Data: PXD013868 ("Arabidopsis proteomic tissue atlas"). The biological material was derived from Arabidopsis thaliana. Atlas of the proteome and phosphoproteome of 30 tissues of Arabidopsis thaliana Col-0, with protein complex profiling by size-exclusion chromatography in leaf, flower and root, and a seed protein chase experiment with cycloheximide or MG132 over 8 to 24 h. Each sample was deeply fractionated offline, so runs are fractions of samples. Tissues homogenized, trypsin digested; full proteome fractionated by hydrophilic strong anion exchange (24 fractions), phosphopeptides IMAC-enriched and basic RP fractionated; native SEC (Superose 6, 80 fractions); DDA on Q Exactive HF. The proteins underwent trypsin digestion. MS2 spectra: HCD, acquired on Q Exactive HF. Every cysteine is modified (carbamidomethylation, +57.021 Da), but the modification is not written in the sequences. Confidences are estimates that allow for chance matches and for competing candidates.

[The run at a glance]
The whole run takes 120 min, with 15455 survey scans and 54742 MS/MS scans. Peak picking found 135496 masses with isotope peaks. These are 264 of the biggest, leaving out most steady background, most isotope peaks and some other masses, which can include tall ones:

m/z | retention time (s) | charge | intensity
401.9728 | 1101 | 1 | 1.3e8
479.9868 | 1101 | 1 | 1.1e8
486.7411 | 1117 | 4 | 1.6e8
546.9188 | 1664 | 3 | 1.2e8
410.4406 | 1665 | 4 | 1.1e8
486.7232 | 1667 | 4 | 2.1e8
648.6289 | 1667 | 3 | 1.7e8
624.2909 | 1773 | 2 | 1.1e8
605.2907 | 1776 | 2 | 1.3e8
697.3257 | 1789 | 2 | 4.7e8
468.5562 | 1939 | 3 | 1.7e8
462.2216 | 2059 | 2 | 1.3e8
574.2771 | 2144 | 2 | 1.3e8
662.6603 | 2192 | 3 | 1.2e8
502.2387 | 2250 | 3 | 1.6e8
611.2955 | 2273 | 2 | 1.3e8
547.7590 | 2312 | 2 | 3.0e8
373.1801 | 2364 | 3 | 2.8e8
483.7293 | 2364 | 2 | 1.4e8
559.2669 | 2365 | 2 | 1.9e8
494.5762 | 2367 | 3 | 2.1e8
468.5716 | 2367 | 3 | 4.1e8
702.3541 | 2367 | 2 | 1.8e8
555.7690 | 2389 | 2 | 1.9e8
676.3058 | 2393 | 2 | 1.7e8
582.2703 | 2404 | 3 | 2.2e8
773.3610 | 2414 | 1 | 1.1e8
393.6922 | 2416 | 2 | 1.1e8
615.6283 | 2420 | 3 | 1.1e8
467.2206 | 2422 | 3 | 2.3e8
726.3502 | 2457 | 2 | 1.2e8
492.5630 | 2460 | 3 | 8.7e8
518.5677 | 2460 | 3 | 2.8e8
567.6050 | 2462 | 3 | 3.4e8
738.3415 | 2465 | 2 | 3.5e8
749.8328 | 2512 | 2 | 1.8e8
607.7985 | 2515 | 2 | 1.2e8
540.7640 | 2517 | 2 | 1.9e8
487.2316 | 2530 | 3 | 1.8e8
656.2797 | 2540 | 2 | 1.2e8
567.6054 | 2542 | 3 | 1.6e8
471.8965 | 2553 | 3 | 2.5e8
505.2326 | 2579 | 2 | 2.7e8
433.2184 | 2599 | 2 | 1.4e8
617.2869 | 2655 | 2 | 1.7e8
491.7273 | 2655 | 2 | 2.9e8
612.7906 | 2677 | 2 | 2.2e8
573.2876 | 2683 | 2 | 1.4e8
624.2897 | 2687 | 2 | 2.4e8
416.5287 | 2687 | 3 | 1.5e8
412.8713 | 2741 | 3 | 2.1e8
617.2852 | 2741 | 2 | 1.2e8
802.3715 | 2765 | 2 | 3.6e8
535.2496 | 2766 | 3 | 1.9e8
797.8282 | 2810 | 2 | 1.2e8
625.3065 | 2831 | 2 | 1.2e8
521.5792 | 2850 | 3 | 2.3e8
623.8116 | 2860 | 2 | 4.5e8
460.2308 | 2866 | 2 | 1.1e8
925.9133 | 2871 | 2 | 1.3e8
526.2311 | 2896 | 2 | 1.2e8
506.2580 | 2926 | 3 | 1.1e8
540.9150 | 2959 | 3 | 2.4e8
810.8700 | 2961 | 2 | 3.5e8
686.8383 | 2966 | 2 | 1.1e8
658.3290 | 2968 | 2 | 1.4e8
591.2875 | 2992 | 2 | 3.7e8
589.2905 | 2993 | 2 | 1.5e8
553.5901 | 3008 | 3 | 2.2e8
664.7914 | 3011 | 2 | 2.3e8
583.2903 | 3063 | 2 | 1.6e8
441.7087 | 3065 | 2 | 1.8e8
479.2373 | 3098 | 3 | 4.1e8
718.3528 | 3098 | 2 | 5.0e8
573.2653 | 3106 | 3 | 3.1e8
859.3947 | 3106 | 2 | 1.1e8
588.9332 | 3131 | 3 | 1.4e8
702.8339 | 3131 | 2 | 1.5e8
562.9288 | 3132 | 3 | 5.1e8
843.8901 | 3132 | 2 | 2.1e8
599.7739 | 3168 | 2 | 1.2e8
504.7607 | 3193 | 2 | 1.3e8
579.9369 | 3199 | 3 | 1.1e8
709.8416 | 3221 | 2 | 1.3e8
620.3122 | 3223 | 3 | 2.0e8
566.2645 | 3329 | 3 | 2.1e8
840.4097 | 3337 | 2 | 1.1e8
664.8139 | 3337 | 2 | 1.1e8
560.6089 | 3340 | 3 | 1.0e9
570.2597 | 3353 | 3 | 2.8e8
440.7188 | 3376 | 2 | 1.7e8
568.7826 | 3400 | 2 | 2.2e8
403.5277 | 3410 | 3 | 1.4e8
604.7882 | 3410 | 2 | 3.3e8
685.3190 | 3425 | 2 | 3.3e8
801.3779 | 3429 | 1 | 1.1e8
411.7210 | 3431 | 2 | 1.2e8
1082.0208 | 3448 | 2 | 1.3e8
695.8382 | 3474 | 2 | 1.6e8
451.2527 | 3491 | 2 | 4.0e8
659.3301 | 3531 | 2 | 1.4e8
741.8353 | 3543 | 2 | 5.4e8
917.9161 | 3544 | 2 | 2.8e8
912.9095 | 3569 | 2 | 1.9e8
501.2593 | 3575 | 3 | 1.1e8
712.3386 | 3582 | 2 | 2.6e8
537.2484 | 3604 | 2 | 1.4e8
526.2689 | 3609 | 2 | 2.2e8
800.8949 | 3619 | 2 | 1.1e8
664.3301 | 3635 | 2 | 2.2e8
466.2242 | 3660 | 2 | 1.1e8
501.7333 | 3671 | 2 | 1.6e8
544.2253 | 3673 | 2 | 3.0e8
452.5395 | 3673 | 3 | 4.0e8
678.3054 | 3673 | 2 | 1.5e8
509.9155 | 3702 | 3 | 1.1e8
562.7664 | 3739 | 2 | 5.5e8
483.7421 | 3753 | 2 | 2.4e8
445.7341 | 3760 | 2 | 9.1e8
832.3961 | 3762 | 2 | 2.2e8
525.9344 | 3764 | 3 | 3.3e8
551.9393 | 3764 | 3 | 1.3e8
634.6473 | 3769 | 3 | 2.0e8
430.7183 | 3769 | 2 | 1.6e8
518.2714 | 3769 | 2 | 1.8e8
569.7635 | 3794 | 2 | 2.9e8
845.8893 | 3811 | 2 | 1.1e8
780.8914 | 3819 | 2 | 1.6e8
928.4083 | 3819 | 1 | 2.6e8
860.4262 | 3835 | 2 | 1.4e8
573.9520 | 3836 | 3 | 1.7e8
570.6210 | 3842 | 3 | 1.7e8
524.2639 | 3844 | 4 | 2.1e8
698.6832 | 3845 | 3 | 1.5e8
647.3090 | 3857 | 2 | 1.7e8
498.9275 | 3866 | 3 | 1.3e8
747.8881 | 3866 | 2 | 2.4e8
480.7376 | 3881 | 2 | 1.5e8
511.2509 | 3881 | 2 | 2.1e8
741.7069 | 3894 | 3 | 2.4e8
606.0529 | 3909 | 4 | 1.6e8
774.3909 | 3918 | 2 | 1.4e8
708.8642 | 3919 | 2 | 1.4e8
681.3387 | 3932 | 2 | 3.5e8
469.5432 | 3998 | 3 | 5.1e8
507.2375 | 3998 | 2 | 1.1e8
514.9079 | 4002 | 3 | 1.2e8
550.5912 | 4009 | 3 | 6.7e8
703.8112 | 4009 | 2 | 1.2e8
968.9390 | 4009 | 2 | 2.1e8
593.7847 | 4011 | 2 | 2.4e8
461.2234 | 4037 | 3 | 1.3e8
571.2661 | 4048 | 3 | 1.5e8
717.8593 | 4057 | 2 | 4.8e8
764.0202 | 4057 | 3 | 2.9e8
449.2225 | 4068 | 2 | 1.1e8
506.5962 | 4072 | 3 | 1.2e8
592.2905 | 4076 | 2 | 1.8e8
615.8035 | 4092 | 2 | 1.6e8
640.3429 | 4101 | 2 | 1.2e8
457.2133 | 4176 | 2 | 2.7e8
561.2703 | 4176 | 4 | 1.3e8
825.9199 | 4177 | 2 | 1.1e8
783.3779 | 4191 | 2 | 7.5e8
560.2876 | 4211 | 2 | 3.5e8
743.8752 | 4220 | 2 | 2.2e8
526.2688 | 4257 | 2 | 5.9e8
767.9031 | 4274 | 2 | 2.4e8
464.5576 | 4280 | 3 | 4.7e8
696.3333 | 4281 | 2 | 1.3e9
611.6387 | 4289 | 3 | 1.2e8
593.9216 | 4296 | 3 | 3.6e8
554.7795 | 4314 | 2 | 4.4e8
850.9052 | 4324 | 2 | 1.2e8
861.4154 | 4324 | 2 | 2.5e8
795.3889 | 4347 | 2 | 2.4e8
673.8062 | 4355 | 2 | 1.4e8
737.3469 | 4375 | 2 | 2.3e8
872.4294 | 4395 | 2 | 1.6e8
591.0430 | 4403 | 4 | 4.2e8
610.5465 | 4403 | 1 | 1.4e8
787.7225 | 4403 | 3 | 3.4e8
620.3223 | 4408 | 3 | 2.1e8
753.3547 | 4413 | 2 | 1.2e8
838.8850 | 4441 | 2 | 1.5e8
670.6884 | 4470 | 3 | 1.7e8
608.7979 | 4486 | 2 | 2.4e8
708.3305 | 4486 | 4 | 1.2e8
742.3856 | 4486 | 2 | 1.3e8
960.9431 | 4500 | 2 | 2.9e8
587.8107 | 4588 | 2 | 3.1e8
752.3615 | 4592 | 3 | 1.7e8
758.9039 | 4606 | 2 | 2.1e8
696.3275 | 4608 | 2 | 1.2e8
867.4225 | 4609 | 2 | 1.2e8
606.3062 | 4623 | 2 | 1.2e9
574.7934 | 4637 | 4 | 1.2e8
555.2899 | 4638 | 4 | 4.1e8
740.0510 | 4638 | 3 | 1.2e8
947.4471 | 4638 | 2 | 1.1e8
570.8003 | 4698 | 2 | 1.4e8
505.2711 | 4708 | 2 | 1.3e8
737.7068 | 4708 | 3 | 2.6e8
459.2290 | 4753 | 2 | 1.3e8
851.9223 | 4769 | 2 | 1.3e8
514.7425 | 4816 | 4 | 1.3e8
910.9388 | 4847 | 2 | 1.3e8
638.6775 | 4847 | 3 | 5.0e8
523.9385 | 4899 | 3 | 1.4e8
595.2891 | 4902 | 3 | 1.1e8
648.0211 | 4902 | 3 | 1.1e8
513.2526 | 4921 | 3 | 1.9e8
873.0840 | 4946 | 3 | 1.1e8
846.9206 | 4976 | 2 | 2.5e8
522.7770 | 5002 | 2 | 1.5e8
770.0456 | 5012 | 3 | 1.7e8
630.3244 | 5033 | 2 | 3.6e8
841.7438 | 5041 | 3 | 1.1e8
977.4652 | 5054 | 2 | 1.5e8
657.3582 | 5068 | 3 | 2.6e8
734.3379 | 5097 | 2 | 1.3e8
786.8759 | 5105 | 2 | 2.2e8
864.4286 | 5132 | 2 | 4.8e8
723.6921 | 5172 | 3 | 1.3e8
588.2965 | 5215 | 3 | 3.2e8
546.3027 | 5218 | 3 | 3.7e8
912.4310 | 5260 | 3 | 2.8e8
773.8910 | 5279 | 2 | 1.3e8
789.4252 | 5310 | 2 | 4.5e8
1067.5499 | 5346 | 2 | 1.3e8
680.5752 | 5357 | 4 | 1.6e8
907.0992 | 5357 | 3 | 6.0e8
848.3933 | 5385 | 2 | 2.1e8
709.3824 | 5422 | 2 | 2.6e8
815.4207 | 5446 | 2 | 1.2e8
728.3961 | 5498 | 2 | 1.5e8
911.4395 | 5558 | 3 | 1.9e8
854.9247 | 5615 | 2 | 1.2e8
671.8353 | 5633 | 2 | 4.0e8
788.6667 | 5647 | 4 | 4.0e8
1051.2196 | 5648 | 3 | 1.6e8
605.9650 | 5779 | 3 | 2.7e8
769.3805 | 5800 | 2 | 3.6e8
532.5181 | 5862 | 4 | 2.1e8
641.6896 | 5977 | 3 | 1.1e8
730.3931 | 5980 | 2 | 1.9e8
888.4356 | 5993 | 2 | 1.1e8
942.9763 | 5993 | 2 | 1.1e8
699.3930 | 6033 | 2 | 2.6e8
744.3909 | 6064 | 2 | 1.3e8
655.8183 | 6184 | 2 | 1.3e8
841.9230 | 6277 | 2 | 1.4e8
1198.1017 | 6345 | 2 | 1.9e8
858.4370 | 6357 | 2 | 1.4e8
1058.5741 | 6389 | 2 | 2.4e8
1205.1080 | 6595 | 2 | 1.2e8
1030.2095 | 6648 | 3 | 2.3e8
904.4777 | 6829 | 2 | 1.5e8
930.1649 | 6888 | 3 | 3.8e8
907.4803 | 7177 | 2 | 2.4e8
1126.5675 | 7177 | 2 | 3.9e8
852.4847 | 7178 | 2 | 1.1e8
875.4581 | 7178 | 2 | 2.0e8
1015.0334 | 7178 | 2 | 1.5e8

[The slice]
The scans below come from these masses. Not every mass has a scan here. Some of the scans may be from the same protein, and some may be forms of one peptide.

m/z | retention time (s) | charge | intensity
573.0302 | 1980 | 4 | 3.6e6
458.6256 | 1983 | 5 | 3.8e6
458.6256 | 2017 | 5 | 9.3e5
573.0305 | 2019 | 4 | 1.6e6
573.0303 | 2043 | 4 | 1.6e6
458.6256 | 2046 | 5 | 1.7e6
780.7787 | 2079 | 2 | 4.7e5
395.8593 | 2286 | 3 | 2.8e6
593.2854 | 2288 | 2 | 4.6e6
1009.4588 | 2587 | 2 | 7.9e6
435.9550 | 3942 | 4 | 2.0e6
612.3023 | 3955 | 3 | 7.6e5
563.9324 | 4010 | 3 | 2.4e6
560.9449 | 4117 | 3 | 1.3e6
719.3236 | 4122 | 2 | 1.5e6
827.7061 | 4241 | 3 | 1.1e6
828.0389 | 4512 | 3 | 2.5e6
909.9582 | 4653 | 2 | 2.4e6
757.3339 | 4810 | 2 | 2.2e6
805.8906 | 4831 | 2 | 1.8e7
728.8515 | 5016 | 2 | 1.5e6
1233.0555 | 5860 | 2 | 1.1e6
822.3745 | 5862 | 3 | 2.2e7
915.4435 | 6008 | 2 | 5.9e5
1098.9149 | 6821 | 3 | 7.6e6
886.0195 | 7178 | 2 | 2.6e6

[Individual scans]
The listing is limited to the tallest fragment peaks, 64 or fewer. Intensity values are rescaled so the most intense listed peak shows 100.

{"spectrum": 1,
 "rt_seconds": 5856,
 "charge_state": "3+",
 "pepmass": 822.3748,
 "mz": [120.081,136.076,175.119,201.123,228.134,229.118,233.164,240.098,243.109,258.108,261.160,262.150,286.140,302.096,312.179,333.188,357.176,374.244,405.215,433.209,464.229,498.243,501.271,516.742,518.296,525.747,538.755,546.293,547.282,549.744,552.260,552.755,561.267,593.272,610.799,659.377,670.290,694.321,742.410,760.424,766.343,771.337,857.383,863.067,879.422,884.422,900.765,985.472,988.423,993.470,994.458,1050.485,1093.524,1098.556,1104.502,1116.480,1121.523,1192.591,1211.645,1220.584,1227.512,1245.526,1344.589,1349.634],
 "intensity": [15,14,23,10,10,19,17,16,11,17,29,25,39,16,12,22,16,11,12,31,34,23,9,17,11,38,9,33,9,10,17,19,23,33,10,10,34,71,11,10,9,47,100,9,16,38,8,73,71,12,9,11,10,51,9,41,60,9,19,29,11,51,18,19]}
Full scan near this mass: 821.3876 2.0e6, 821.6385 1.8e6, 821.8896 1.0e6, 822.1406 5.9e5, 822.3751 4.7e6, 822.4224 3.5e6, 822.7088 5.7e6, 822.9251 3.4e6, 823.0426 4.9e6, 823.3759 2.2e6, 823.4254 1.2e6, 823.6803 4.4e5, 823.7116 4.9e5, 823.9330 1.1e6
Likeliest peptide: EYRDTTLNGAVEQMYTEMASR (very high, 99%)
Labelled peaks:
| m/z | ion |
|---|---|
| 175.119 | y1+ +R |
| 262.150 | y2+ +S |
| 333.188 | y3+ +A |
| 464.229 | y4+ +M |
| 593.272 | y5+ +E |
| 694.321 | y6+ +T |
| 857.383 | y7+ +Y |
| 988.423 | y8+ +M |
| 1116.480 | y9+ +Q |
| 1245.526 | y10+ +E |
| 1344.589 | y11+ +V |
| 766.343 | b6+ |
| 879.422 | b7+ +L |
| 993.470 | b8+ +N |
| 1050.485 | b9+ +G |
| 525.747 | b9++ |
| 1121.523 | b10+ +A |
| 561.267 | b10++ |
| 1220.584 | b11+ +V |
| 610.799 | b11++ |
| 1349.634 | b12+ +E |
| 549.744 | y9-H2O++ |
| 1227.512 | y10-H2O+ |
| 516.742 | b9-H2O++ |
| 1104.502 | b10-NH3+ |
| 552.260 | b10-H2O++ |
| 552.755 | b10-NH3++ |
| 1093.524 | a10+ |
| 1192.591 | a11+ |
| 201.123 | int VE-CO |
| 228.134 | int LN |
| 229.118 | int VE |
| 240.098 | int EQ-H2O |
| 243.109 | int NGA |
| 258.108 | int EQ |
| 357.176 | int VEQ |
| 136.076 | Imm-Y |

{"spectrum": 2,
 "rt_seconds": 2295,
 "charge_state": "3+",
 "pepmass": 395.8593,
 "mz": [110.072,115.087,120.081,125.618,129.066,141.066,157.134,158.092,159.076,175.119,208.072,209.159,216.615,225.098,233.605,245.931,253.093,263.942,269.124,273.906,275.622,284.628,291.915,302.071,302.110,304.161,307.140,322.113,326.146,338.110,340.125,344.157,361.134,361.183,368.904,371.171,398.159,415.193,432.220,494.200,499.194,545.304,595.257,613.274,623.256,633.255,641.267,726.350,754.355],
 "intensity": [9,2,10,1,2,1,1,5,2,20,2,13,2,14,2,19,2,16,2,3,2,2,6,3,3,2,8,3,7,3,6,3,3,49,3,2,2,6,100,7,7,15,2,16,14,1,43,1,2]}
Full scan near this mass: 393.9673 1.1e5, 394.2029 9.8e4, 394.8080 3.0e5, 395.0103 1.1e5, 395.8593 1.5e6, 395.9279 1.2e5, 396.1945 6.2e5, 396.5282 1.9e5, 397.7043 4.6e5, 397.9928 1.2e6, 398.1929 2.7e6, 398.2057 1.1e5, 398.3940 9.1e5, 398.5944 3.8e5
Likeliest peptide: SHDGPFIAGER (very high, 99%)
Labelled peaks:
| m/z | ion |
|---|---|
| 175.119 | y1+ +R |
| 304.161 | y2+ +E |
| 361.183 | y3+ +G |
| 432.220 | y4+ +A |
| 216.615 | y4++ |
| 545.304 | y5+ +I |
| 225.098 | b2+ +SH |
| 340.125 | b3+ +D |
| 494.200 | b5+ +GP |
| 641.267 | b6+ +F |
| 754.355 | b7+ +I |
| 158.092 | y1-NH3+ |
| 344.157 | y3-NH3+ |
| 415.193 | y4-NH3+ |
| 322.113 | b3-H2O+ |
| 623.256 | b6-H2O+ |
| 613.274 | a6+ |
| 129.066 | int AG |
| 253.093 | int HD |
| 110.072 | Imm-H |
| 120.081 | Imm-F |

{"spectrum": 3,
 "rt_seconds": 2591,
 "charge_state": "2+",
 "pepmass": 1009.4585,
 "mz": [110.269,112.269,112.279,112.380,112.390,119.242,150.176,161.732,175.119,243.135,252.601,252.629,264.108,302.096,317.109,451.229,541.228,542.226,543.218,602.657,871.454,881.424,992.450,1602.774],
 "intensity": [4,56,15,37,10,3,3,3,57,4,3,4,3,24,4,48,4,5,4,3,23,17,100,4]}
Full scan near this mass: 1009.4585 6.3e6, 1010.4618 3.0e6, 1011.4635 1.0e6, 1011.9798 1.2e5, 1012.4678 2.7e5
Likeliest peptide: unassigned

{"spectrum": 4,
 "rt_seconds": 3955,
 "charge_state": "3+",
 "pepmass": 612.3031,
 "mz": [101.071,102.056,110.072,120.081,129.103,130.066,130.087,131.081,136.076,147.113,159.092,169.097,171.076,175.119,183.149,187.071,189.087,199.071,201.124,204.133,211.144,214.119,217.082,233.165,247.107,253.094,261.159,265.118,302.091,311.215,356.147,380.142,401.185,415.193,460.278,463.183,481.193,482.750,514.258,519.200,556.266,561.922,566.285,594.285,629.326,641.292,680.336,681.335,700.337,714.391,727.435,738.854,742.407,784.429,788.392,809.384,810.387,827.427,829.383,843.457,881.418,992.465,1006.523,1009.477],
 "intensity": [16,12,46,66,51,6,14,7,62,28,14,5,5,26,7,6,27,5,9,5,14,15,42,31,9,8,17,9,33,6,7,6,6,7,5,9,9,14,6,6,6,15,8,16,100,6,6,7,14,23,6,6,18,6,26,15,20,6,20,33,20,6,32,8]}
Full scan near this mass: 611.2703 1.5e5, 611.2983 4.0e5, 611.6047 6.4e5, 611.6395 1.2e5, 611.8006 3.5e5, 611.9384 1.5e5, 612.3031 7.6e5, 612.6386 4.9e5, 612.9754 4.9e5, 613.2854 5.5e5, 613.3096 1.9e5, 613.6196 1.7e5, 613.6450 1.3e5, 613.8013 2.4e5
Likeliest peptide: VREEWESQAM(ox)LAIEK (high, 90%)
Labelled peaks:
| m/z | ion |
|---|---|
| 147.113 | y1+ +K |
| 460.278 | y4+ +AIE |
| 1006.523 | y9+ |
| 514.258 | b4+ |
| 700.337 | b5+ +W |
| 829.383 | b6+ +E |
| 415.193 | b6++ |
| 129.103 | y1-H2O+ |
| 130.087 | y1-NH3+ |
| 130.066 | y2-NH3++ |
| 727.435 | y7-CH4SO+ |
| 120.081 | b2-NH3++ |
| 101.071 | Imm-Q |
| 102.056 | Imm-E |
| 159.092 | Imm-W |

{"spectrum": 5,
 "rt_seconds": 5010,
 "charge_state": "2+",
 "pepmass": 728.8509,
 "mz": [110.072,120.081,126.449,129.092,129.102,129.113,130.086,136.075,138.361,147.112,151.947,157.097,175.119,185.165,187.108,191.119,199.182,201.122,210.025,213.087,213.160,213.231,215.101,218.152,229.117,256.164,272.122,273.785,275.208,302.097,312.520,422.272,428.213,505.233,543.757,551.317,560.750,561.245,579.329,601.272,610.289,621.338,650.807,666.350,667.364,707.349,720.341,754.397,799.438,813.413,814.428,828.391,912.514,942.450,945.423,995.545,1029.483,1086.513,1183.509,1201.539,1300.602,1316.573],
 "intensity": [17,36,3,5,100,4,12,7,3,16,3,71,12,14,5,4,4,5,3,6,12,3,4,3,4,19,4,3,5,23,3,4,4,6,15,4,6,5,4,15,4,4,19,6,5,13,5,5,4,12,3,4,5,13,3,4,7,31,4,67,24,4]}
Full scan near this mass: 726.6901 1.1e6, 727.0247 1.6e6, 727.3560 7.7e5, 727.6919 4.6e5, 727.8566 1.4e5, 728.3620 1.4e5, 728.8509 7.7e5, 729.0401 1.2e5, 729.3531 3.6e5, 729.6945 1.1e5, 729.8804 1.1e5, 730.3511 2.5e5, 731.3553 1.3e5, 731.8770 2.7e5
Likeliest peptide: (carb)-IVDGSEFDEFKK (moderate, 75%)
Labelled peaks:
| m/z | ion |
|---|---|
| 147.112 | y1+ +K |
| 275.208 | y2+ +K |
| 422.272 | y3+ +F |
| 551.317 | y4+ +E |
| 666.350 | y5+ +D |
| 813.413 | y6+ +F |
| 942.450 | y7+ +E |
| 1029.483 | y8+ +S |
| 1086.513 | y9+ +G |
| 543.757 | y9++ |
| 1201.539 | y10+ +D |
| 601.272 | y10++ |
| 1300.602 | y11+ +V |
| 650.807 | y11++ |
| 157.097 | b1+ +(carb)-I |
| 256.164 | b2+ +V |
| 428.213 | b4+ +DG |
| 130.086 | y1-NH3+ |
| 1183.509 | y10-H2O+ |
| 129.102 | a1+ |
| 720.341 | prec-NH3++ |
| 187.108 | int VD-CO |
| 215.101 | int VD |
| 272.122 | int VDG |
| 120.081 | Imm-F |

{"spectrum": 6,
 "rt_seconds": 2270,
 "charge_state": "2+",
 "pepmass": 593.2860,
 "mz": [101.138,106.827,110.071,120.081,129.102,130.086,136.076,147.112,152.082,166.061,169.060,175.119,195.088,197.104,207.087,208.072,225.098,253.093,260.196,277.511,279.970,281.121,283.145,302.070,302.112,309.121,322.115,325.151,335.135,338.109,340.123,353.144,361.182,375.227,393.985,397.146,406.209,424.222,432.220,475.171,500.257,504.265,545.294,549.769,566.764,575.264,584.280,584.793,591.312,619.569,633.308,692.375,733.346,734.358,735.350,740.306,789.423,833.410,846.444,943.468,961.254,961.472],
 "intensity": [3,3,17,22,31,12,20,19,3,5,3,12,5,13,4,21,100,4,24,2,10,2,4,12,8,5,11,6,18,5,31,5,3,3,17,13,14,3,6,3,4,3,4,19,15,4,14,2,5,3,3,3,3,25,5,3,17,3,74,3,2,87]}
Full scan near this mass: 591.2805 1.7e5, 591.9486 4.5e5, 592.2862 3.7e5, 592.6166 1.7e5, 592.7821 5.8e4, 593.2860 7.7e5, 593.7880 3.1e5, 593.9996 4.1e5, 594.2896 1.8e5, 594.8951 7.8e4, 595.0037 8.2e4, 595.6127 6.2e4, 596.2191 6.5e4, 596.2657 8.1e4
The same neutral mass as scan 2, in a different charge state and at about the same time. Shared peaks include scan 2's b2+, b3+, y1+, y3+ and y4+.
Likeliest peptide: SHDGPFIAGER (very high, 99%)
Labelled peaks:
| m/z | ion |
|---|---|
| 175.119 | y1+ +R |
| 361.182 | y3+ +GE |
| 432.220 | y4+ +A |
| 692.375 | y6+ +FI |
| 789.423 | y7+ +P |
| 846.444 | y8+ +G |
| 961.472 | y9+ +D |
| 549.769 | y10++ +H |
| 225.098 | b2+ +SH |
| 340.123 | b3+ +D |
| 397.146 | b4+ +G |
| 943.468 | y9-H2O+ |
| 207.087 | b2-H2O+ |
| 322.115 | b3-H2O+ |
| 197.104 | a2+ |
| 584.280 | prec-H2O++ |
| 253.093 | int HD |
| 110.071 | Imm-H |
| 120.081 | Imm-F |

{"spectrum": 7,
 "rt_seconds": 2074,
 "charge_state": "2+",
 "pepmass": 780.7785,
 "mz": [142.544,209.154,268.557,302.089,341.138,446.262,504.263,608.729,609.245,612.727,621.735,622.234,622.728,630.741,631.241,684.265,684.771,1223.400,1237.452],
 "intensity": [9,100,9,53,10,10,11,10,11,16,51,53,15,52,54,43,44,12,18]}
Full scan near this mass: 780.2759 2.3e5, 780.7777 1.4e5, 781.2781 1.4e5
Likeliest peptide: none found

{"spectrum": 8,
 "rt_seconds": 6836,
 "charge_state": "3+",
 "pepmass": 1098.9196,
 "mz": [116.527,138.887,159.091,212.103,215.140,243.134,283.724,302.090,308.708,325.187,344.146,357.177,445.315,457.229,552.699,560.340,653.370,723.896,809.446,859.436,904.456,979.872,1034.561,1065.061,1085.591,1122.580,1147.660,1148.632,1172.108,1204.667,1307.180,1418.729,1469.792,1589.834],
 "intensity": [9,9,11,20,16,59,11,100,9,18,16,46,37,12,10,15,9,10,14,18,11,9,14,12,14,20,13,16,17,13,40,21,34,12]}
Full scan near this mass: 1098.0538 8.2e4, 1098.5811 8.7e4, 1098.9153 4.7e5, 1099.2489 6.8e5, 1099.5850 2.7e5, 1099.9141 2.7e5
Likeliest peptide: LENPNLGTLVN(deam)PISGWGISESDVEVIDLGKK (low, 45%) or LENPNLGTLVNPISGWGISESDVEVIDLGKK selected as M+1 (low, 40%)
Labelled peaks (top candidate):
| m/z | ion |
|---|---|
| 445.315 | y4+ |
| 560.340 | y5+ +D |
| 1418.729 | y13+ |
| 1065.061 | y20++ |
| 1122.580 | y21++ +N(deam) |
| 1172.108 | y22++ +V |
| 243.134 | b2+ +LE |
| 357.177 | b3+ +N |
| 1034.561 | b10-NH3+ |
| 215.140 | a2+ |
| 212.103 | int NP |
| 325.187 | int PNL |
| 344.146 | int DVE |
| 457.229 | int EVID |
| 159.091 | Imm-W |

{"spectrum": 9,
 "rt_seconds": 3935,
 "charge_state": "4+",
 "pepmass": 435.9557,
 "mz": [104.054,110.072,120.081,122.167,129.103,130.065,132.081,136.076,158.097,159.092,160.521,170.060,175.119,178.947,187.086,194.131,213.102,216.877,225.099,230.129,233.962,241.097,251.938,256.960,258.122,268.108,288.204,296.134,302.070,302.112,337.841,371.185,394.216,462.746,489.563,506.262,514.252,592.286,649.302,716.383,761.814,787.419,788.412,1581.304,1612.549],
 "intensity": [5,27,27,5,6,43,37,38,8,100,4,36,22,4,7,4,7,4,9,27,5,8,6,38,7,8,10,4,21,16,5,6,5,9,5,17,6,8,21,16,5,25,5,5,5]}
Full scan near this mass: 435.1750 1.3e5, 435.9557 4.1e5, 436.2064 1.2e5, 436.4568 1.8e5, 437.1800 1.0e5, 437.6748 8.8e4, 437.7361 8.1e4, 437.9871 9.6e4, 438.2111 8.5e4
Likeliest peptide: WAWNGDSHAGSHFLR (very high, 99%)
Labelled peaks:
| m/z | ion |
|---|---|
| 175.119 | y1+ +R |
| 288.204 | y2+ +L |
| 716.383 | y6+ |
| 787.419 | y7+ +A |
| 394.216 | y7++ |
| 462.746 | y8++ +H |
| 506.262 | y9++ +S |
| 337.841 | y9+++ |
| 592.286 | y11++ +GD |
| 649.302 | y12++ +N |
| 258.122 | b2+ +WA |
| 230.129 | a2+ |
| 225.099 | int SH |
| 296.134 | int SHA |
| 110.072 | Imm-H |
| 120.081 | Imm-F |
| 159.092 | Imm-W |

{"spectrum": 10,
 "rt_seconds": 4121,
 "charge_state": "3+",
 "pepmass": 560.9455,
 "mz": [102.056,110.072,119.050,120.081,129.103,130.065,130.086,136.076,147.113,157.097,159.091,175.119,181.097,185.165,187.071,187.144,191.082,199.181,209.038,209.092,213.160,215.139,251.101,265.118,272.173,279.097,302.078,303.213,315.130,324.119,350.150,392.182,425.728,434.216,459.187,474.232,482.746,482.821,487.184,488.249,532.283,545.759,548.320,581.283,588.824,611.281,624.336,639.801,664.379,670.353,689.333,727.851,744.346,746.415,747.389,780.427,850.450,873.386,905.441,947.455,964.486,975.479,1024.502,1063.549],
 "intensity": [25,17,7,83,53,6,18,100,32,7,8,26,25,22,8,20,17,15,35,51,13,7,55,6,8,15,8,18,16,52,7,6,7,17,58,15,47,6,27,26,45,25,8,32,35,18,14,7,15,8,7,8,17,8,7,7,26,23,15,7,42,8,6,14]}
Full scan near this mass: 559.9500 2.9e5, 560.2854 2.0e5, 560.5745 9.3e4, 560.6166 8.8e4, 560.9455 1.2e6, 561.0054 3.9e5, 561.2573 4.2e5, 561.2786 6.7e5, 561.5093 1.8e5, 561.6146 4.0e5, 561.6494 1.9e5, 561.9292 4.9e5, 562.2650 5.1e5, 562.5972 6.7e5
Likeliest peptide: EPDYLVNGEFRVDK (very high, 99%)
Labelled peaks:
| m/z | ion |
|---|---|
| 147.113 | y1+ +K |
| 664.379 | y5+ |
| 850.450 | y7+ +GE |
| 425.728 | y7++ |
| 964.486 | y8+ +N |
| 482.746 | y8++ |
| 1063.549 | y9+ +V |
| 532.283 | y9++ |
| 588.824 | y10++ +L |
| 670.353 | y11++ +Y |
| 129.103 | y1-H2O+ |
| 130.086 | y1-NH3+ |
| 947.455 | y8-NH3+ |
| 474.232 | y8-NH3++ |
| 209.092 | b2-H2O+ |
| 324.119 | b3-H2O+ |
| 487.184 | b4-H2O+ |
| 102.056 | a1+ |
| 185.165 | int LV-CO |
| 187.071 | int GE |
| 213.160 | int LV |
| 251.101 | int DY-CO |
| 279.097 | int DY |
| 392.182 | int DYL |
| 120.081 | Imm-F |
| 136.076 | Imm-Y |

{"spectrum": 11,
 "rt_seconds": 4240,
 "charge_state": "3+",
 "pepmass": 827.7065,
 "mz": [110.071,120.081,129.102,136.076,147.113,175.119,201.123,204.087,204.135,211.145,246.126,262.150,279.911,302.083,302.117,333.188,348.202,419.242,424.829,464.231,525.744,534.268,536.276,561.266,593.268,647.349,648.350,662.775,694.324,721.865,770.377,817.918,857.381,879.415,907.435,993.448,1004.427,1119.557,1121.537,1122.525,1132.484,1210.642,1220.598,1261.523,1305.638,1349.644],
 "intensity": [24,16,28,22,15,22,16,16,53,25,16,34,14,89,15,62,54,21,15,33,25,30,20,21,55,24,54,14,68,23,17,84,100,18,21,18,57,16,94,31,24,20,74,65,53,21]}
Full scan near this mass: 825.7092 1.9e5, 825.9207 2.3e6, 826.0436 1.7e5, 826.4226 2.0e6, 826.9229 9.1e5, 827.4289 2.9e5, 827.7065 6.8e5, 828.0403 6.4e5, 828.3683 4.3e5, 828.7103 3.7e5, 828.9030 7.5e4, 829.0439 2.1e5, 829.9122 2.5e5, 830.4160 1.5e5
Against scan 1, this peptide measures about 16.00 Da heavier. The peaks in common include that scan's b12+, y1+, y2+, y3+, y4+, y5+, y6+ and y7+. Shifted by that mass: that scan's y8+ to 1004.427, y9+ to 1132.484, y10+ to 1261.523.
Likeliest peptide: EYRDTTLNGAVEQM(ox)YTEMASR (very high, 99%)
Labelled peaks:
| m/z | ion |
|---|---|
| 175.119 | y1+ +R |
| 262.150 | y2+ +S |
| 333.188 | y3+ +A |
| 464.231 | y4+ +M |
| 593.268 | y5+ +E |
| 694.324 | y6+ +T |
| 857.381 | y7+ +Y |
| 1004.427 | y8+ +M(ox) |
| 1132.484 | y9+ +Q |
| 1261.523 | y10+ +E |
| 879.415 | b7+ |
| 993.448 | b8+ +N |
| 525.744 | b9++ +G |
| 1121.537 | b10+ +A |
| 561.266 | b10++ |
| 1220.598 | b11+ +V |
| 1349.644 | b12+ +E |
| 136.076 | Imm-Y |

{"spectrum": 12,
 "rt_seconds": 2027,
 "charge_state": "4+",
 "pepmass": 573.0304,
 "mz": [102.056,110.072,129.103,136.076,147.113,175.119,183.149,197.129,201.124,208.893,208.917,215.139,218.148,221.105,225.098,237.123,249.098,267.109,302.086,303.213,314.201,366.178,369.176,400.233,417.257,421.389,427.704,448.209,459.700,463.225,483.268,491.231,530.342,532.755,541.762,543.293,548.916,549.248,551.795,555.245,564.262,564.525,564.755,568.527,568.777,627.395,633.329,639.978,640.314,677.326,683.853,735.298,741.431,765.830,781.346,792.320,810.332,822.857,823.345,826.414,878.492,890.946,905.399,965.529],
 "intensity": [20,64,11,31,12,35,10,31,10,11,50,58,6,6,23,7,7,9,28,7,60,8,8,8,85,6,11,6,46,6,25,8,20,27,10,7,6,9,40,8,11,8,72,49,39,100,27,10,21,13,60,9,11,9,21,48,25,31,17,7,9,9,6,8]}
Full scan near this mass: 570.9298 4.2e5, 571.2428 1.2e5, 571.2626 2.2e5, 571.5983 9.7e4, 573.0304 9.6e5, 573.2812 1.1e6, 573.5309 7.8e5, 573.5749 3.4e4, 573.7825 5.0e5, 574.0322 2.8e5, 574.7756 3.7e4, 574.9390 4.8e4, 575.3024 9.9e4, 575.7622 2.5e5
Likeliest peptide: EIEHEN(deam)GITYHSHNPINKR (high, 95%)
Labelled peaks:
| m/z | ion |
|---|---|
| 175.119 | y1+ +R |
| 303.213 | y2+ +K |
| 417.257 | y3+ +N |
| 530.342 | y4+ +I |
| 627.395 | y5+ +P |
| 314.201 | y5++ |
| 741.431 | y6+ +N |
| 878.492 | y7+ +H |
| 965.529 | y8+ +S |
| 483.268 | y8++ |
| 551.795 | y9++ +H |
| 633.329 | y10++ +Y |
| 683.853 | y11++ +T |
| 826.414 | y14++ +N(deam)GI |
| 890.946 | y15++ +E |
| 639.978 | y16+++ +H |
| 810.332 | b7+ |
| 400.233 | y3-NH3+ |
| 491.231 | b4-H2O+ |
| 735.298 | b6-H2O+ |
| 792.320 | b7-H2O+ |
| 905.399 | b8-H2O+ |
| 765.830 | b13-H2O++ |
| 822.857 | b14-H2O++ |
| 823.345 | b14-NH3++ |
| 102.056 | a1+ |
| 215.139 | a2+ |
| 568.527 | prec-H2O++++ |
| 568.777 | prec-NH3++++ |
| 225.098 | int HS |
| 249.098 | int EH-H2O |
| 267.109 | int EH |
| 110.072 | Imm-H |
| 136.076 | Imm-Y |
| 640.314 | y16+++ isotope |

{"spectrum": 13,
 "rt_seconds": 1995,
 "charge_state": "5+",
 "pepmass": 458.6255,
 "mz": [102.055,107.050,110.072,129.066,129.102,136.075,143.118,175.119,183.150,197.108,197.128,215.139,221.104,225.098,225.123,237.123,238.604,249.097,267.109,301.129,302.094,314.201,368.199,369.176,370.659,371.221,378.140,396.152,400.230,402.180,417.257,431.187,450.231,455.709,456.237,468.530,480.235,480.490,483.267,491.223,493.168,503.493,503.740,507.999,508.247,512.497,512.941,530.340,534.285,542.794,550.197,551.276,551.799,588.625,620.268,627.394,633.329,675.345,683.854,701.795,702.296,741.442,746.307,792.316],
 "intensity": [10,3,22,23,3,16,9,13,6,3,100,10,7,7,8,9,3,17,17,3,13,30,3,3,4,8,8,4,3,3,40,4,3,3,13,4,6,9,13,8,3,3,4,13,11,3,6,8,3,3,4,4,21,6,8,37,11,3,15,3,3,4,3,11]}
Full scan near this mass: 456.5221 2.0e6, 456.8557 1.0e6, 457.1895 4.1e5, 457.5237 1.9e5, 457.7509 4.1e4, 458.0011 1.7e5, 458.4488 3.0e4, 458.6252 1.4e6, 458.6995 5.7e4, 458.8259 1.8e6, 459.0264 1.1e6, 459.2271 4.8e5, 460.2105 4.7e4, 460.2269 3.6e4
The same neutral mass as scan 12, in a different charge state. Shared peaks include that scan's y4+, y5+, y5++, y6+, y8++, y9++, y10++ and y11++.
Likeliest peptide: EIEHEN(deam)GITYHSHNPINKR (high, 90%)
Labelled peaks:
| m/z | ion |
|---|---|
| 175.119 | y1+ +R |
| 417.257 | y3+ +NK |
| 530.340 | y4+ +I |
| 627.394 | y5+ +P |
| 314.201 | y5++ |
| 741.442 | y6+ +N |
| 371.221 | y6++ |
| 483.267 | y8++ +SH |
| 551.799 | y9++ +H |
| 368.199 | y9+++ |
| 633.329 | y10++ +Y |
| 683.854 | y11++ +T |
| 456.237 | y11+++ |
| 512.941 | y13+++ +GI |
| 551.276 | y14+++ +N(deam) |
| 400.230 | y3-NH3+ |
| 542.794 | y9-H2O++ |
| 675.345 | y11-NH3++ |
| 225.123 | b2-H2O+ |
| 491.223 | b4-H2O+ |
| 620.268 | b5-H2O+ |
| 792.316 | b7-H2O+ |
| 102.055 | a1+ |
| 215.139 | a2+ |
| 225.098 | int HS |
| 249.097 | int EH-H2O |
| 267.109 | int EH |
| 301.129 | int YH |
| 378.140 | int EHE-H2O |
| 396.152 | int EHE |
| 402.180 | int TYH |
| 110.072 | Imm-H |
| 136.075 | Imm-Y |

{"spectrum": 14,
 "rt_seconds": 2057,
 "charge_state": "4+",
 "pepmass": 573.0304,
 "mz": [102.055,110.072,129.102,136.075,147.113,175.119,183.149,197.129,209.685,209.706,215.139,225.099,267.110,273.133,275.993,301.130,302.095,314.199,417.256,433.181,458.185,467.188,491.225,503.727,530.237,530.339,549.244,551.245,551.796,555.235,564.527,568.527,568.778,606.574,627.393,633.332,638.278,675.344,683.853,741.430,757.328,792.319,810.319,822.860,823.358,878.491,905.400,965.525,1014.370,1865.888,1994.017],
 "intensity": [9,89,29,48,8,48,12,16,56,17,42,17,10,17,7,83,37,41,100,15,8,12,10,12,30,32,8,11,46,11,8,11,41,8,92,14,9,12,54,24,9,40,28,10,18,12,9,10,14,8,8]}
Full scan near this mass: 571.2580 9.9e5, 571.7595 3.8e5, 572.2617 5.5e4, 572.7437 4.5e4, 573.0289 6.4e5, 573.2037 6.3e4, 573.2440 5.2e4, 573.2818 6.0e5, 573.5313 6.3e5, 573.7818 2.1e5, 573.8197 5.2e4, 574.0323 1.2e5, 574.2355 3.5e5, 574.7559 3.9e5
The same precursor as scan 12. The peaks in common include that scan's y5+, y5++, y6+, y7+, y8+, y9++, y10++ and y11++.
Likeliest peptide: EIEHEN(deam)GITYHSHNPINKR (high, 90%)
Labelled peaks:
| m/z | ion |
|---|---|
| 175.119 | y1+ +R |
| 417.256 | y3+ +NK |
| 530.339 | y4+ +I |
| 627.393 | y5+ +P |
| 314.199 | y5++ |
| 741.430 | y6+ +N |
| 878.491 | y7+ +H |
| 965.525 | y8+ +S |
| 551.796 | y9++ +H |
| 633.332 | y10++ +Y |
| 683.853 | y11++ +T |
| 638.278 | b5+ |
| 810.319 | b7+ +N(deam)G |
| 675.344 | y11-NH3++ |
| 491.225 | b4-H2O+ |
| 792.319 | b7-H2O+ |
| 905.400 | b8-H2O+ |
| 503.727 | b9-H2O++ |
| 822.860 | b14-H2O++ |
| 823.358 | b14-NH3++ |
| 102.055 | a1+ |
| 215.139 | a2+ |
| 568.527 | prec-H2O++++ |
| 568.778 | prec-NH3++++ |
| 225.099 | int HS |
| 267.110 | int EH |
| 273.133 | int YH-CO |
| 301.130 | int YH |
| 302.095 | int EN(deam)G |
| 110.072 | Imm-H |
| 136.075 | Imm-Y |

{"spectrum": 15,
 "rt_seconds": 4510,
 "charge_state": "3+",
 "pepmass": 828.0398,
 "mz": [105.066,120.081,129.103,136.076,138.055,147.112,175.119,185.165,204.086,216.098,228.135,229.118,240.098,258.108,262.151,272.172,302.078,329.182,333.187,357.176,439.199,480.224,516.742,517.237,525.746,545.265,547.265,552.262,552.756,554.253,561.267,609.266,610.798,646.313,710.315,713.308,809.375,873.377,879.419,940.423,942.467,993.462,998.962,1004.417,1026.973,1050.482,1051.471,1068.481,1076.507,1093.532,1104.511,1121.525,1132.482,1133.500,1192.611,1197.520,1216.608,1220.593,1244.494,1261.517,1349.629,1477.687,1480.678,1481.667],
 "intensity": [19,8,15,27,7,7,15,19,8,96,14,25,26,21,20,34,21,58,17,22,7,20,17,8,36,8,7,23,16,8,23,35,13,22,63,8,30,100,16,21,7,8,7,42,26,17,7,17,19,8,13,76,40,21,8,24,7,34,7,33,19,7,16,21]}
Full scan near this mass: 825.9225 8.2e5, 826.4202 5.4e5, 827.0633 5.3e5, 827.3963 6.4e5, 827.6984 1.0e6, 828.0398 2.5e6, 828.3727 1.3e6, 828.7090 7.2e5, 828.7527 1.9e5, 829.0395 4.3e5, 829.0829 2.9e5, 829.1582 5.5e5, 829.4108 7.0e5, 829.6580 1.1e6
Likeliest peptide: EYRDTTLNGAVEQMYTEM(ox)ASR selected as M+1 (very high, 99%)
Labelled peaks:
| m/z | ion |
|---|---|
| 175.119 | y1+ +R |
| 262.151 | y2+ +S |
| 333.187 | y3+ +A |
| 480.224 | y4+ +M(ox) |
| 609.266 | y5+ +E |
| 710.315 | y6+ +T |
| 873.377 | y7+ +Y |
| 1004.417 | y8+ +M |
| 1132.482 | y9+ +Q |
| 1261.517 | y10+ +E |
| 879.419 | b7+ |
| 993.462 | b8+ +N |
| 1050.482 | b9+ +G |
| 525.746 | b9++ |
| 1121.525 | b10+ +A |
| 561.267 | b10++ |
| 1220.593 | b11+ +V |
| 610.798 | b11++ |
| 1349.629 | b12+ +E |
| 1477.687 | b13+ +Q |
| 545.265 | y5-CH4SO+ |
| 646.313 | y6-CH4SO+ |
| 809.375 | y7-CH4SO+ |
| 940.423 | y8-CH4SO+ |
| 1068.481 | y9-CH4SO+ |
| 1197.520 | y10-CH4SO+ |
| 1244.494 | y10-NH3+ |
| 516.742 | b9-H2O++ |
| 517.237 | b9-NH3++ |
| 552.262 | b10-H2O++ |
| 552.756 | b10-NH3++ |
| 1093.532 | a10+ |
| 228.135 | int LN |
| 229.118 | int VE |
| 240.098 | int EQ-H2O |
| 258.108 | int EQ |
| 329.182 | int TLN |
| 357.176 | int VEQ |
| 136.076 | Imm-Y |

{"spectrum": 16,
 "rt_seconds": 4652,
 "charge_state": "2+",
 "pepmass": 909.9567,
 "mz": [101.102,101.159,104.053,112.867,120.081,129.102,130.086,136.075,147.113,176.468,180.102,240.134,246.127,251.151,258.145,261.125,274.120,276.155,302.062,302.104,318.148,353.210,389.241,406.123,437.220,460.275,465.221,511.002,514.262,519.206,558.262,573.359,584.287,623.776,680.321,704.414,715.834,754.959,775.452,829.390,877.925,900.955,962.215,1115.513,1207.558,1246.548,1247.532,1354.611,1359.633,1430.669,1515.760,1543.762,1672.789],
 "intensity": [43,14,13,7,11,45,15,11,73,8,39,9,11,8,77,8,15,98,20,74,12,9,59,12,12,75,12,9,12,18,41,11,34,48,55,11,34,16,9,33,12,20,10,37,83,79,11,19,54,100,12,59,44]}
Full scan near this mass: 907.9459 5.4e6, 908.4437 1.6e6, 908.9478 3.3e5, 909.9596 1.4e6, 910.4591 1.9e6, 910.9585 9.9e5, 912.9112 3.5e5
Relative to scan 4, the neutral mass is about 15.99 Da lighter. Recurring here: scan 4's b4+, b6+, y1+ and y4+.
Likeliest peptide: VREEWESQAMLAIEK (very high, 99%)
Labelled peaks:
| m/z | ion |
|---|---|
| 147.113 | y1+ +K |
| 276.155 | y2+ +E |
| 389.241 | y3+ +I |
| 460.275 | y4+ +A |
| 573.359 | y5+ +L |
| 704.414 | y6+ +M |
| 775.452 | y7+ +A |
| 514.262 | b4+ |
| 829.390 | b6+ +WE |
| 1115.513 | b9+ +SQA |
| 558.262 | b9++ |
| 1246.548 | b10+ +M |
| 623.776 | b10++ |
| 1359.633 | b11+ +L |
| 680.321 | b11++ |
| 1430.669 | b12+ +A |
| 715.834 | b12++ |
| 1543.762 | b13+ +I |
| 1672.789 | b14+ +E |
| 129.102 | y1-H2O+ |
| 130.086 | y1-NH3+ |
| 258.145 | y2-H2O+ |
| 1515.760 | a13+ |
| 900.955 | prec-H2O++ |
| 104.053 | Imm-M |

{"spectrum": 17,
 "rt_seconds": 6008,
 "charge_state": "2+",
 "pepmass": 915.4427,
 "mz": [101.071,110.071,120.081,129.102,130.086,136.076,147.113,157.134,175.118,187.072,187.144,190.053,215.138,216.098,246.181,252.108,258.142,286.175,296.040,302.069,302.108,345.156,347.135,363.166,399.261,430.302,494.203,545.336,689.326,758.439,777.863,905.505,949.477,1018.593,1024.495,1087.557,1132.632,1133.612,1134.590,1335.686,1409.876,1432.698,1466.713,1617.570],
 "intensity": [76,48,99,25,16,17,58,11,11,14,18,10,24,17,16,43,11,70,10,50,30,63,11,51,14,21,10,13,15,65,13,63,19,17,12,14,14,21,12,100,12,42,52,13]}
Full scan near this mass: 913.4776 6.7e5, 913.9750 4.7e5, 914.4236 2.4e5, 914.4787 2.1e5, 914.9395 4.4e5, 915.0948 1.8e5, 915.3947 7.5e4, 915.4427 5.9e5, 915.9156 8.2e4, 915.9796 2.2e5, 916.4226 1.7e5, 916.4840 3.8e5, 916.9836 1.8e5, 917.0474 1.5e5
Likeliest peptide: no peptide assigned

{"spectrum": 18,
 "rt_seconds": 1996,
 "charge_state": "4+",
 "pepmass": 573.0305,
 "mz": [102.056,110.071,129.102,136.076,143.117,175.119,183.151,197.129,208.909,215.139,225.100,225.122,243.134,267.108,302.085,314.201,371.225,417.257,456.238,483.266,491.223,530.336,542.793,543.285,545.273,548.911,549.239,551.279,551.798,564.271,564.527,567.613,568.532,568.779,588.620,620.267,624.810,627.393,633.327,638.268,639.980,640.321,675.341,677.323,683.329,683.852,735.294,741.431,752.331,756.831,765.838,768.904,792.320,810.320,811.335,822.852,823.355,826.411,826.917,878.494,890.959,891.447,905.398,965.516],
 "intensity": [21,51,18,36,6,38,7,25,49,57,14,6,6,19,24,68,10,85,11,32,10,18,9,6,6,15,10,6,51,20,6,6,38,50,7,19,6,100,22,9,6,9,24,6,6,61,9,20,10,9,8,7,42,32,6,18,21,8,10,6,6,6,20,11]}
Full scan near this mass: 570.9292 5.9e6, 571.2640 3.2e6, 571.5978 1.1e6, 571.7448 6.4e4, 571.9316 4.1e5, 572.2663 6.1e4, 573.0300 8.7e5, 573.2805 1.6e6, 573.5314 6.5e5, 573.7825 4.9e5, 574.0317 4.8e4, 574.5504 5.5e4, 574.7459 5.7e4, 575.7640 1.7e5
The same precursor as scan 12. Shared peaks include scan 12's y7+, y8+, y8++, y9++, y10++, y11++, y14++ and y16+++.
Likeliest peptide: EIEHEN(deam)GITYHSHNPINKR (very high, 98%)
Labelled peaks:
| m/z | ion |
|---|---|
| 175.119 | y1+ +R |
| 417.257 | y3+ +NK |
| 530.336 | y4+ +I |
| 627.393 | y5+ +P |
| 314.201 | y5++ |
| 741.431 | y6+ +N |
| 371.225 | y6++ |
| 878.494 | y7+ +H |
| 965.516 | y8+ +S |
| 483.266 | y8++ |
| 551.798 | y9++ +H |
| 633.327 | y10++ +Y |
| 683.852 | y11++ +T |
| 456.238 | y11+++ |
| 768.904 | y13++ +GI |
| 826.411 | y14++ +N(deam) |
| 551.279 | y14+++ |
| 639.980 | y16+++ +HE |
| 243.134 | b2+ +EI |
| 638.268 | b5+ +EHE |
| 810.320 | b7+ +N(deam)G |
| 542.793 | y9-H2O++ |
| 543.285 | y9-NH3++ |
| 624.810 | y10-NH3++ |
| 675.341 | y11-NH3++ |
| 225.122 | b2-H2O+ |
| 491.223 | b4-H2O+ |
| 620.267 | b5-H2O+ |
| 735.294 | b6-H2O+ |
| 792.320 | b7-H2O+ |
| 905.398 | b8-H2O+ |
| 765.838 | b13-H2O++ |
| 822.852 | b14-H2O++ |
| 823.355 | b14-NH3++ |
| 102.056 | a1+ |
| 215.139 | a2+ |
| 568.532 | prec-H2O++++ |
| 568.779 | prec-NH3++++ |
| 225.100 | int HS |
| 267.108 | int EH |
| 110.071 | Imm-H |
| 136.076 | Imm-Y |
| 826.917 | y14++ isotope |

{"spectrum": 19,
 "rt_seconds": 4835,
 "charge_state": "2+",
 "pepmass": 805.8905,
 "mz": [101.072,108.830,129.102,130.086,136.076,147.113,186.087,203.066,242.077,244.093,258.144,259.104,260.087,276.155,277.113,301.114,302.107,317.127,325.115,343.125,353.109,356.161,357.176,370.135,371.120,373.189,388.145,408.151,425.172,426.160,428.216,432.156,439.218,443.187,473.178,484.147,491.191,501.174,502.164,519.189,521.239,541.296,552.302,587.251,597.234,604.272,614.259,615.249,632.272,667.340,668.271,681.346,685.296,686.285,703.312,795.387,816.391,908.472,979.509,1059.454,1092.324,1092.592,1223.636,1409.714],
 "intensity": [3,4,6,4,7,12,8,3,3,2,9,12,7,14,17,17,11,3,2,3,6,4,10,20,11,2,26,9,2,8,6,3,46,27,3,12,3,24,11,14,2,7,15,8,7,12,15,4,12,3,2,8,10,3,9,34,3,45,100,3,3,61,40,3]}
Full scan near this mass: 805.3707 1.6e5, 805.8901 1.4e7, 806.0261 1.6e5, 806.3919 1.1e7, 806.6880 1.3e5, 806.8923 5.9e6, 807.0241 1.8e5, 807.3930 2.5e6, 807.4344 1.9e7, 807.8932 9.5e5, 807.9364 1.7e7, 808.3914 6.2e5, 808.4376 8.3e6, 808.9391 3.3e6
Likeliest peptide: SN(deam)GQMLAINEIYEK (very high, 99%)
Labelled peaks:
| m/z | ion |
|---|---|
| 147.113 | y1+ +K |
| 276.155 | y2+ +E |
| 439.218 | y3+ +Y |
| 552.302 | y4+ +I |
| 681.346 | y5+ +E |
| 795.387 | y6+ +N |
| 908.472 | y7+ +I |
| 979.509 | y8+ +A |
| 1092.592 | y9+ +L |
| 1223.636 | y10+ +M |
| 203.066 | b2+ +SN(deam) |
| 260.087 | b3+ +G |
| 388.145 | b4+ +Q |
| 519.189 | b5+ +M |
| 632.272 | b6+ +L |
| 703.312 | b7+ +A |
| 816.391 | b8+ +I |
| 129.102 | y1-H2O+ |
| 130.086 | y1-NH3+ |
| 258.144 | y2-H2O+ |
| 667.340 | y11-H2O++ |
| 242.077 | b3-H2O+ |
| 370.135 | b4-H2O+ |
| 371.120 | b4-NH3+ |
| 501.174 | b5-H2O+ |
| 502.164 | b5-NH3+ |
| 614.259 | b6-H2O+ |
| 615.249 | b6-NH3+ |
| 685.296 | b7-H2O+ |
| 686.285 | b7-NH3+ |
| 491.191 | a5+ |
| 604.272 | a6+ |
| 186.087 | int GQ |
| 244.093 | int NE |
| 301.114 | int N(deam)GQ |
| 317.127 | int GQM |
| 357.176 | int INE |
| 373.189 | int QML |
| 428.216 | int AINE |
| 432.156 | int N(deam)GQM |
| 101.072 | Imm-Q |
| 136.076 | Imm-Y |

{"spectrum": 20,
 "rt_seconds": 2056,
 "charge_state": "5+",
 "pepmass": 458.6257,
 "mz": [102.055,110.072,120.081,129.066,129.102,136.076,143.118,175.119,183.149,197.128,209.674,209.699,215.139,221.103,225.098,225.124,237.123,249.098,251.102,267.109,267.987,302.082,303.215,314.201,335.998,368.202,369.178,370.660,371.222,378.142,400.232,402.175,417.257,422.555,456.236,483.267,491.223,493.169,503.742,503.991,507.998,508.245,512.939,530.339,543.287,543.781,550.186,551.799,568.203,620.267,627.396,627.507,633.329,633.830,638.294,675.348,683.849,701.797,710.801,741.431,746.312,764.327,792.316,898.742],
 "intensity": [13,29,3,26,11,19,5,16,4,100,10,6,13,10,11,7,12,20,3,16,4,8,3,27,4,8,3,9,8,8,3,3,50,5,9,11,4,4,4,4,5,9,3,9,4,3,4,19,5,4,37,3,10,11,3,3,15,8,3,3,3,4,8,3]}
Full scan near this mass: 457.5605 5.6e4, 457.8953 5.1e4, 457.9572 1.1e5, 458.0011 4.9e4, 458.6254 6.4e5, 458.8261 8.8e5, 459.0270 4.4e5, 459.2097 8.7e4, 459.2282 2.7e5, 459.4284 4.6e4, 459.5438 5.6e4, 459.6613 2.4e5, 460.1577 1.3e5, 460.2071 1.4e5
The same neutral mass as scan 12, at another charge and at about the same time. Shared peaks include scan 12's y4+, y5+, y5++, y6+, y8++, y9++, y10++ and y11++.
Likeliest peptide: EIEHEN(deam)GITYHSHNPINKR (high, 90%)
Labelled peaks:
| m/z | ion |
|---|---|
| 175.119 | y1+ +R |
| 303.215 | y2+ +K |
| 417.257 | y3+ +N |
| 530.339 | y4+ +I |
| 627.396 | y5+ +P |
| 314.201 | y5++ |
| 741.431 | y6+ +N |
| 371.222 | y6++ |
| 483.267 | y8++ +SH |
| 551.799 | y9++ +H |
| 368.202 | y9+++ |
| 633.329 | y10++ +Y |
| 422.555 | y10+++ |
| 683.849 | y11++ +T |
| 456.236 | y11+++ |
| 512.939 | y13+++ +GI |
| 400.232 | y3-NH3+ |
| 543.287 | y9-NH3++ |
| 675.348 | y11-NH3++ |
| 225.124 | b2-H2O+ |
| 491.223 | b4-H2O+ |
| 620.267 | b5-H2O+ |
| 792.316 | b7-H2O+ |
| 102.055 | a1+ |
| 215.139 | a2+ |
| 225.098 | int HS |
| 249.098 | int EH-H2O |
| 267.109 | int EH |
| 402.175 | int TYH |
| 110.072 | Imm-H |
| 136.076 | Imm-Y |
| 633.830 | y10++ isotope |

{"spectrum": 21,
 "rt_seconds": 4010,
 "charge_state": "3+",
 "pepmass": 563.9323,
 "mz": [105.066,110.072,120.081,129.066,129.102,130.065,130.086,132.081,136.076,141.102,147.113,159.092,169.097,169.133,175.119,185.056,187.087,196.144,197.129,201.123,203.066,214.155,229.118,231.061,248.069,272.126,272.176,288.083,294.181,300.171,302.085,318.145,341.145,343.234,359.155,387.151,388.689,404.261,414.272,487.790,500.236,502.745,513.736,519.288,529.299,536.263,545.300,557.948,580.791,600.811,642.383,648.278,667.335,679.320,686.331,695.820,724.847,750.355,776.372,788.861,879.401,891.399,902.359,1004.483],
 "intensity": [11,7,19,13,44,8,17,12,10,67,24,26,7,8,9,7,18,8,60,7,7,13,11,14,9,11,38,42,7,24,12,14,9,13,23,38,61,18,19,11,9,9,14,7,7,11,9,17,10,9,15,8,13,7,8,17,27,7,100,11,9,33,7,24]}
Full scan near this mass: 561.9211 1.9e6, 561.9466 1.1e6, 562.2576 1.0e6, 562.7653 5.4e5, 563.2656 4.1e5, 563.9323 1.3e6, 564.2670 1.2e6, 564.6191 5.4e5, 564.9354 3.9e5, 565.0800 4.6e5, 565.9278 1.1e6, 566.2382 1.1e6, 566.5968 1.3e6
Likeliest peptide: LWDDGVIDPCDTRK (very high, 99%)
Labelled peaks:
| m/z | ion |
|---|---|
| 147.113 | y1+ +K |
| 404.261 | y3+ +TR |
| 519.288 | y4+ +D |
| 679.320 | y5+ +C |
| 776.372 | y6+ +P |
| 388.689 | y6++ |
| 891.399 | y7+ +D |
| 1004.483 | y8+ +I |
| 502.745 | y8++ |
| 580.791 | y10++ +GV |
| 695.820 | y12++ +DD |
| 788.861 | y13++ +W |
| 300.171 | b2+ +LW |
| 129.102 | y1-H2O+ |
| 130.086 | y1-NH3+ |
| 272.176 | a2+ |
| 272.126 | int DGV |
| 288.083 | int DDG |
| 387.151 | int DDGV |
| 159.092 | Imm-W |
Likely also present: QIDDEDGFKLDAPVK, charge 3, m/z 563.95; its peaks: y3+ 343.234, y4+ 414.272, y5+ 529.299, y6+ 642.383

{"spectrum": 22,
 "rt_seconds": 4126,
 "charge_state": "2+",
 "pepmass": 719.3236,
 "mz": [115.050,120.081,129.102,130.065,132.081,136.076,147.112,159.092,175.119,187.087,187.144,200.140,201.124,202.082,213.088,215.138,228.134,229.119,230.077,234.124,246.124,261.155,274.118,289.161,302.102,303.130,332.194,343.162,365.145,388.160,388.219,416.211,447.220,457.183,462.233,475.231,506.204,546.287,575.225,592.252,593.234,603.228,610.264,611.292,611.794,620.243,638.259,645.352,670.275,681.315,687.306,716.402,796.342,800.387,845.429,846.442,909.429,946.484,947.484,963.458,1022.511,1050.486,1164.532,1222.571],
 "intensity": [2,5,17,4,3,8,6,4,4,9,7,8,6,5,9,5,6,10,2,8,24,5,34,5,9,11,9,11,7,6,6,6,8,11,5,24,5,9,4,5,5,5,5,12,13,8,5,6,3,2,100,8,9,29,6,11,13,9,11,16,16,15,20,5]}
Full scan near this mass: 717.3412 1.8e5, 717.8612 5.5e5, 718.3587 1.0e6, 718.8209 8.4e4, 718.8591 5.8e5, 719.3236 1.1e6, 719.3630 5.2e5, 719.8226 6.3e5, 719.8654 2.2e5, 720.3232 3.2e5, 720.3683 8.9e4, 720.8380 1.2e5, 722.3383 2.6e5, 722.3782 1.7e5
Likeliest peptide: SWNSYIPDGENR (very high, 99%)
Labelled peaks:
| m/z | ion |
|---|---|
| 175.119 | y1+ +R |
| 289.161 | y2+ +N |
| 475.231 | y4+ +GE |
| 687.306 | y6+ +PD |
| 800.387 | y7+ +I |
| 963.458 | y8+ +Y |
| 1050.486 | y9+ +S |
| 1164.532 | y10+ +N |
| 274.118 | b2+ +SW |
| 388.160 | b3+ +N |
| 638.259 | b5+ +SY |
| 670.275 | y6-NH3+ |
| 457.183 | b4-H2O+ |
| 620.243 | b5-H2O+ |
| 246.124 | a2+ |
| 610.264 | a5+ |
| 202.082 | int NS |
| 213.088 | int PD |
| 365.145 | int NSY |
| 136.076 | Imm-Y |
| 159.092 | Imm-W |

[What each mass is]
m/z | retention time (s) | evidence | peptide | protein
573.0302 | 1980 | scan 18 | EIEHEN(deam)GITYHSHNPINKR | ECAP
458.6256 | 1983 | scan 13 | EIEHEN(deam)GITYHSHNPINKR | ECAP
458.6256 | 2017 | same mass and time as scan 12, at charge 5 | EIEHEN(deam)GITYHSHNPINKR | ECAP
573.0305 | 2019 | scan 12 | EIEHEN(deam)GITYHSHNPINKR | ECAP
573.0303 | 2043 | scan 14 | EIEHEN(deam)GITYHSHNPINKR | ECAP
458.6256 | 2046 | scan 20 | EIEHEN(deam)GITYHSHNPINKR | ECAP
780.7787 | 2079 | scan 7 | unknown | -
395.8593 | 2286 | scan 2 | SHDGPFIAGER | DHAR1
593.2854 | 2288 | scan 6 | SHDGPFIAGER | DHAR1
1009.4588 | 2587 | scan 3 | unknown | -
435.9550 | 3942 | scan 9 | WAWNGDSHAGSHFLR | ECAP
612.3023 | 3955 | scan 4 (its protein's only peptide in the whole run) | VREEWESQAM(ox)LAIEK | hypothetical protein (A0A7G2DUB1) (rests on one peptide)
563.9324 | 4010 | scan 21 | LWDDGVIDPCDTRK | MCCB
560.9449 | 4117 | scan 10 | EPDYLVNGEFRVDK | STT3B
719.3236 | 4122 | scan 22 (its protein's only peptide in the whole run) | SWNSYIPDGENR | MNA5.17 (rests on one peptide)
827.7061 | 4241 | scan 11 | EYRDTTLNGAVEQM(ox)YTEMASR | RPL18AB (or a close relative)
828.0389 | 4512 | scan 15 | EYRDTTLNGAVEQMYTEM(ox)ASR selected as M+1 | RPL18AB (or a close relative)
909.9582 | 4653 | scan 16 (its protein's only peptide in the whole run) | VREEWESQAMLAIEK | hypothetical protein (A0A7G2DUB1) (rests on one peptide)
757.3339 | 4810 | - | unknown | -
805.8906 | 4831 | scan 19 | SN(deam)GQMLAINEIYEK | RPL18AB
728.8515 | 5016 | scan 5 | (carb)-IVDGSEFDEFKK (uncertain) | MCCB, if the peptide is right
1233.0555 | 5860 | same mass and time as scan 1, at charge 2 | EYRDTTLNGAVEQMYTEMASR | RPL18AB (or a close relative)
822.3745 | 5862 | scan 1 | EYRDTTLNGAVEQMYTEMASR | RPL18AB (or a close relative)
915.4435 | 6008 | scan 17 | unknown | -
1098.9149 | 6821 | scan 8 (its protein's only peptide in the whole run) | LENPNLGTLVN(deam)PISGWGISESDVEVIDLGKK (uncertain) | hypothetical protein (A0A7G2DUB1) (rests on one peptide)
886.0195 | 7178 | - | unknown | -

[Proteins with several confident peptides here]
- Scans 1, 11, 15 and 19: 2 peptides of Large ribosomal subunit protein eL20y (RPL18AB, P51418). These scans cover residues 56-69 and 95-115 of its 178 residues. 1 of the peptides could also come from a close relative.
- Scans 4, 8 and 16: 2 peptides of hypothetical protein (AT9943_LOCUS1634, A0A7G2DUB1). These scans cover residues 40-70 and 222-236 of its 399 residues.
- Scans 9, 12, 13, 14, 18 and 20: 2 peptides of Uncharacterized protein F9D24.20 (ECAP, Q9M2K5). These scans cover residues 413-427 and 543-561 of its 784 residues.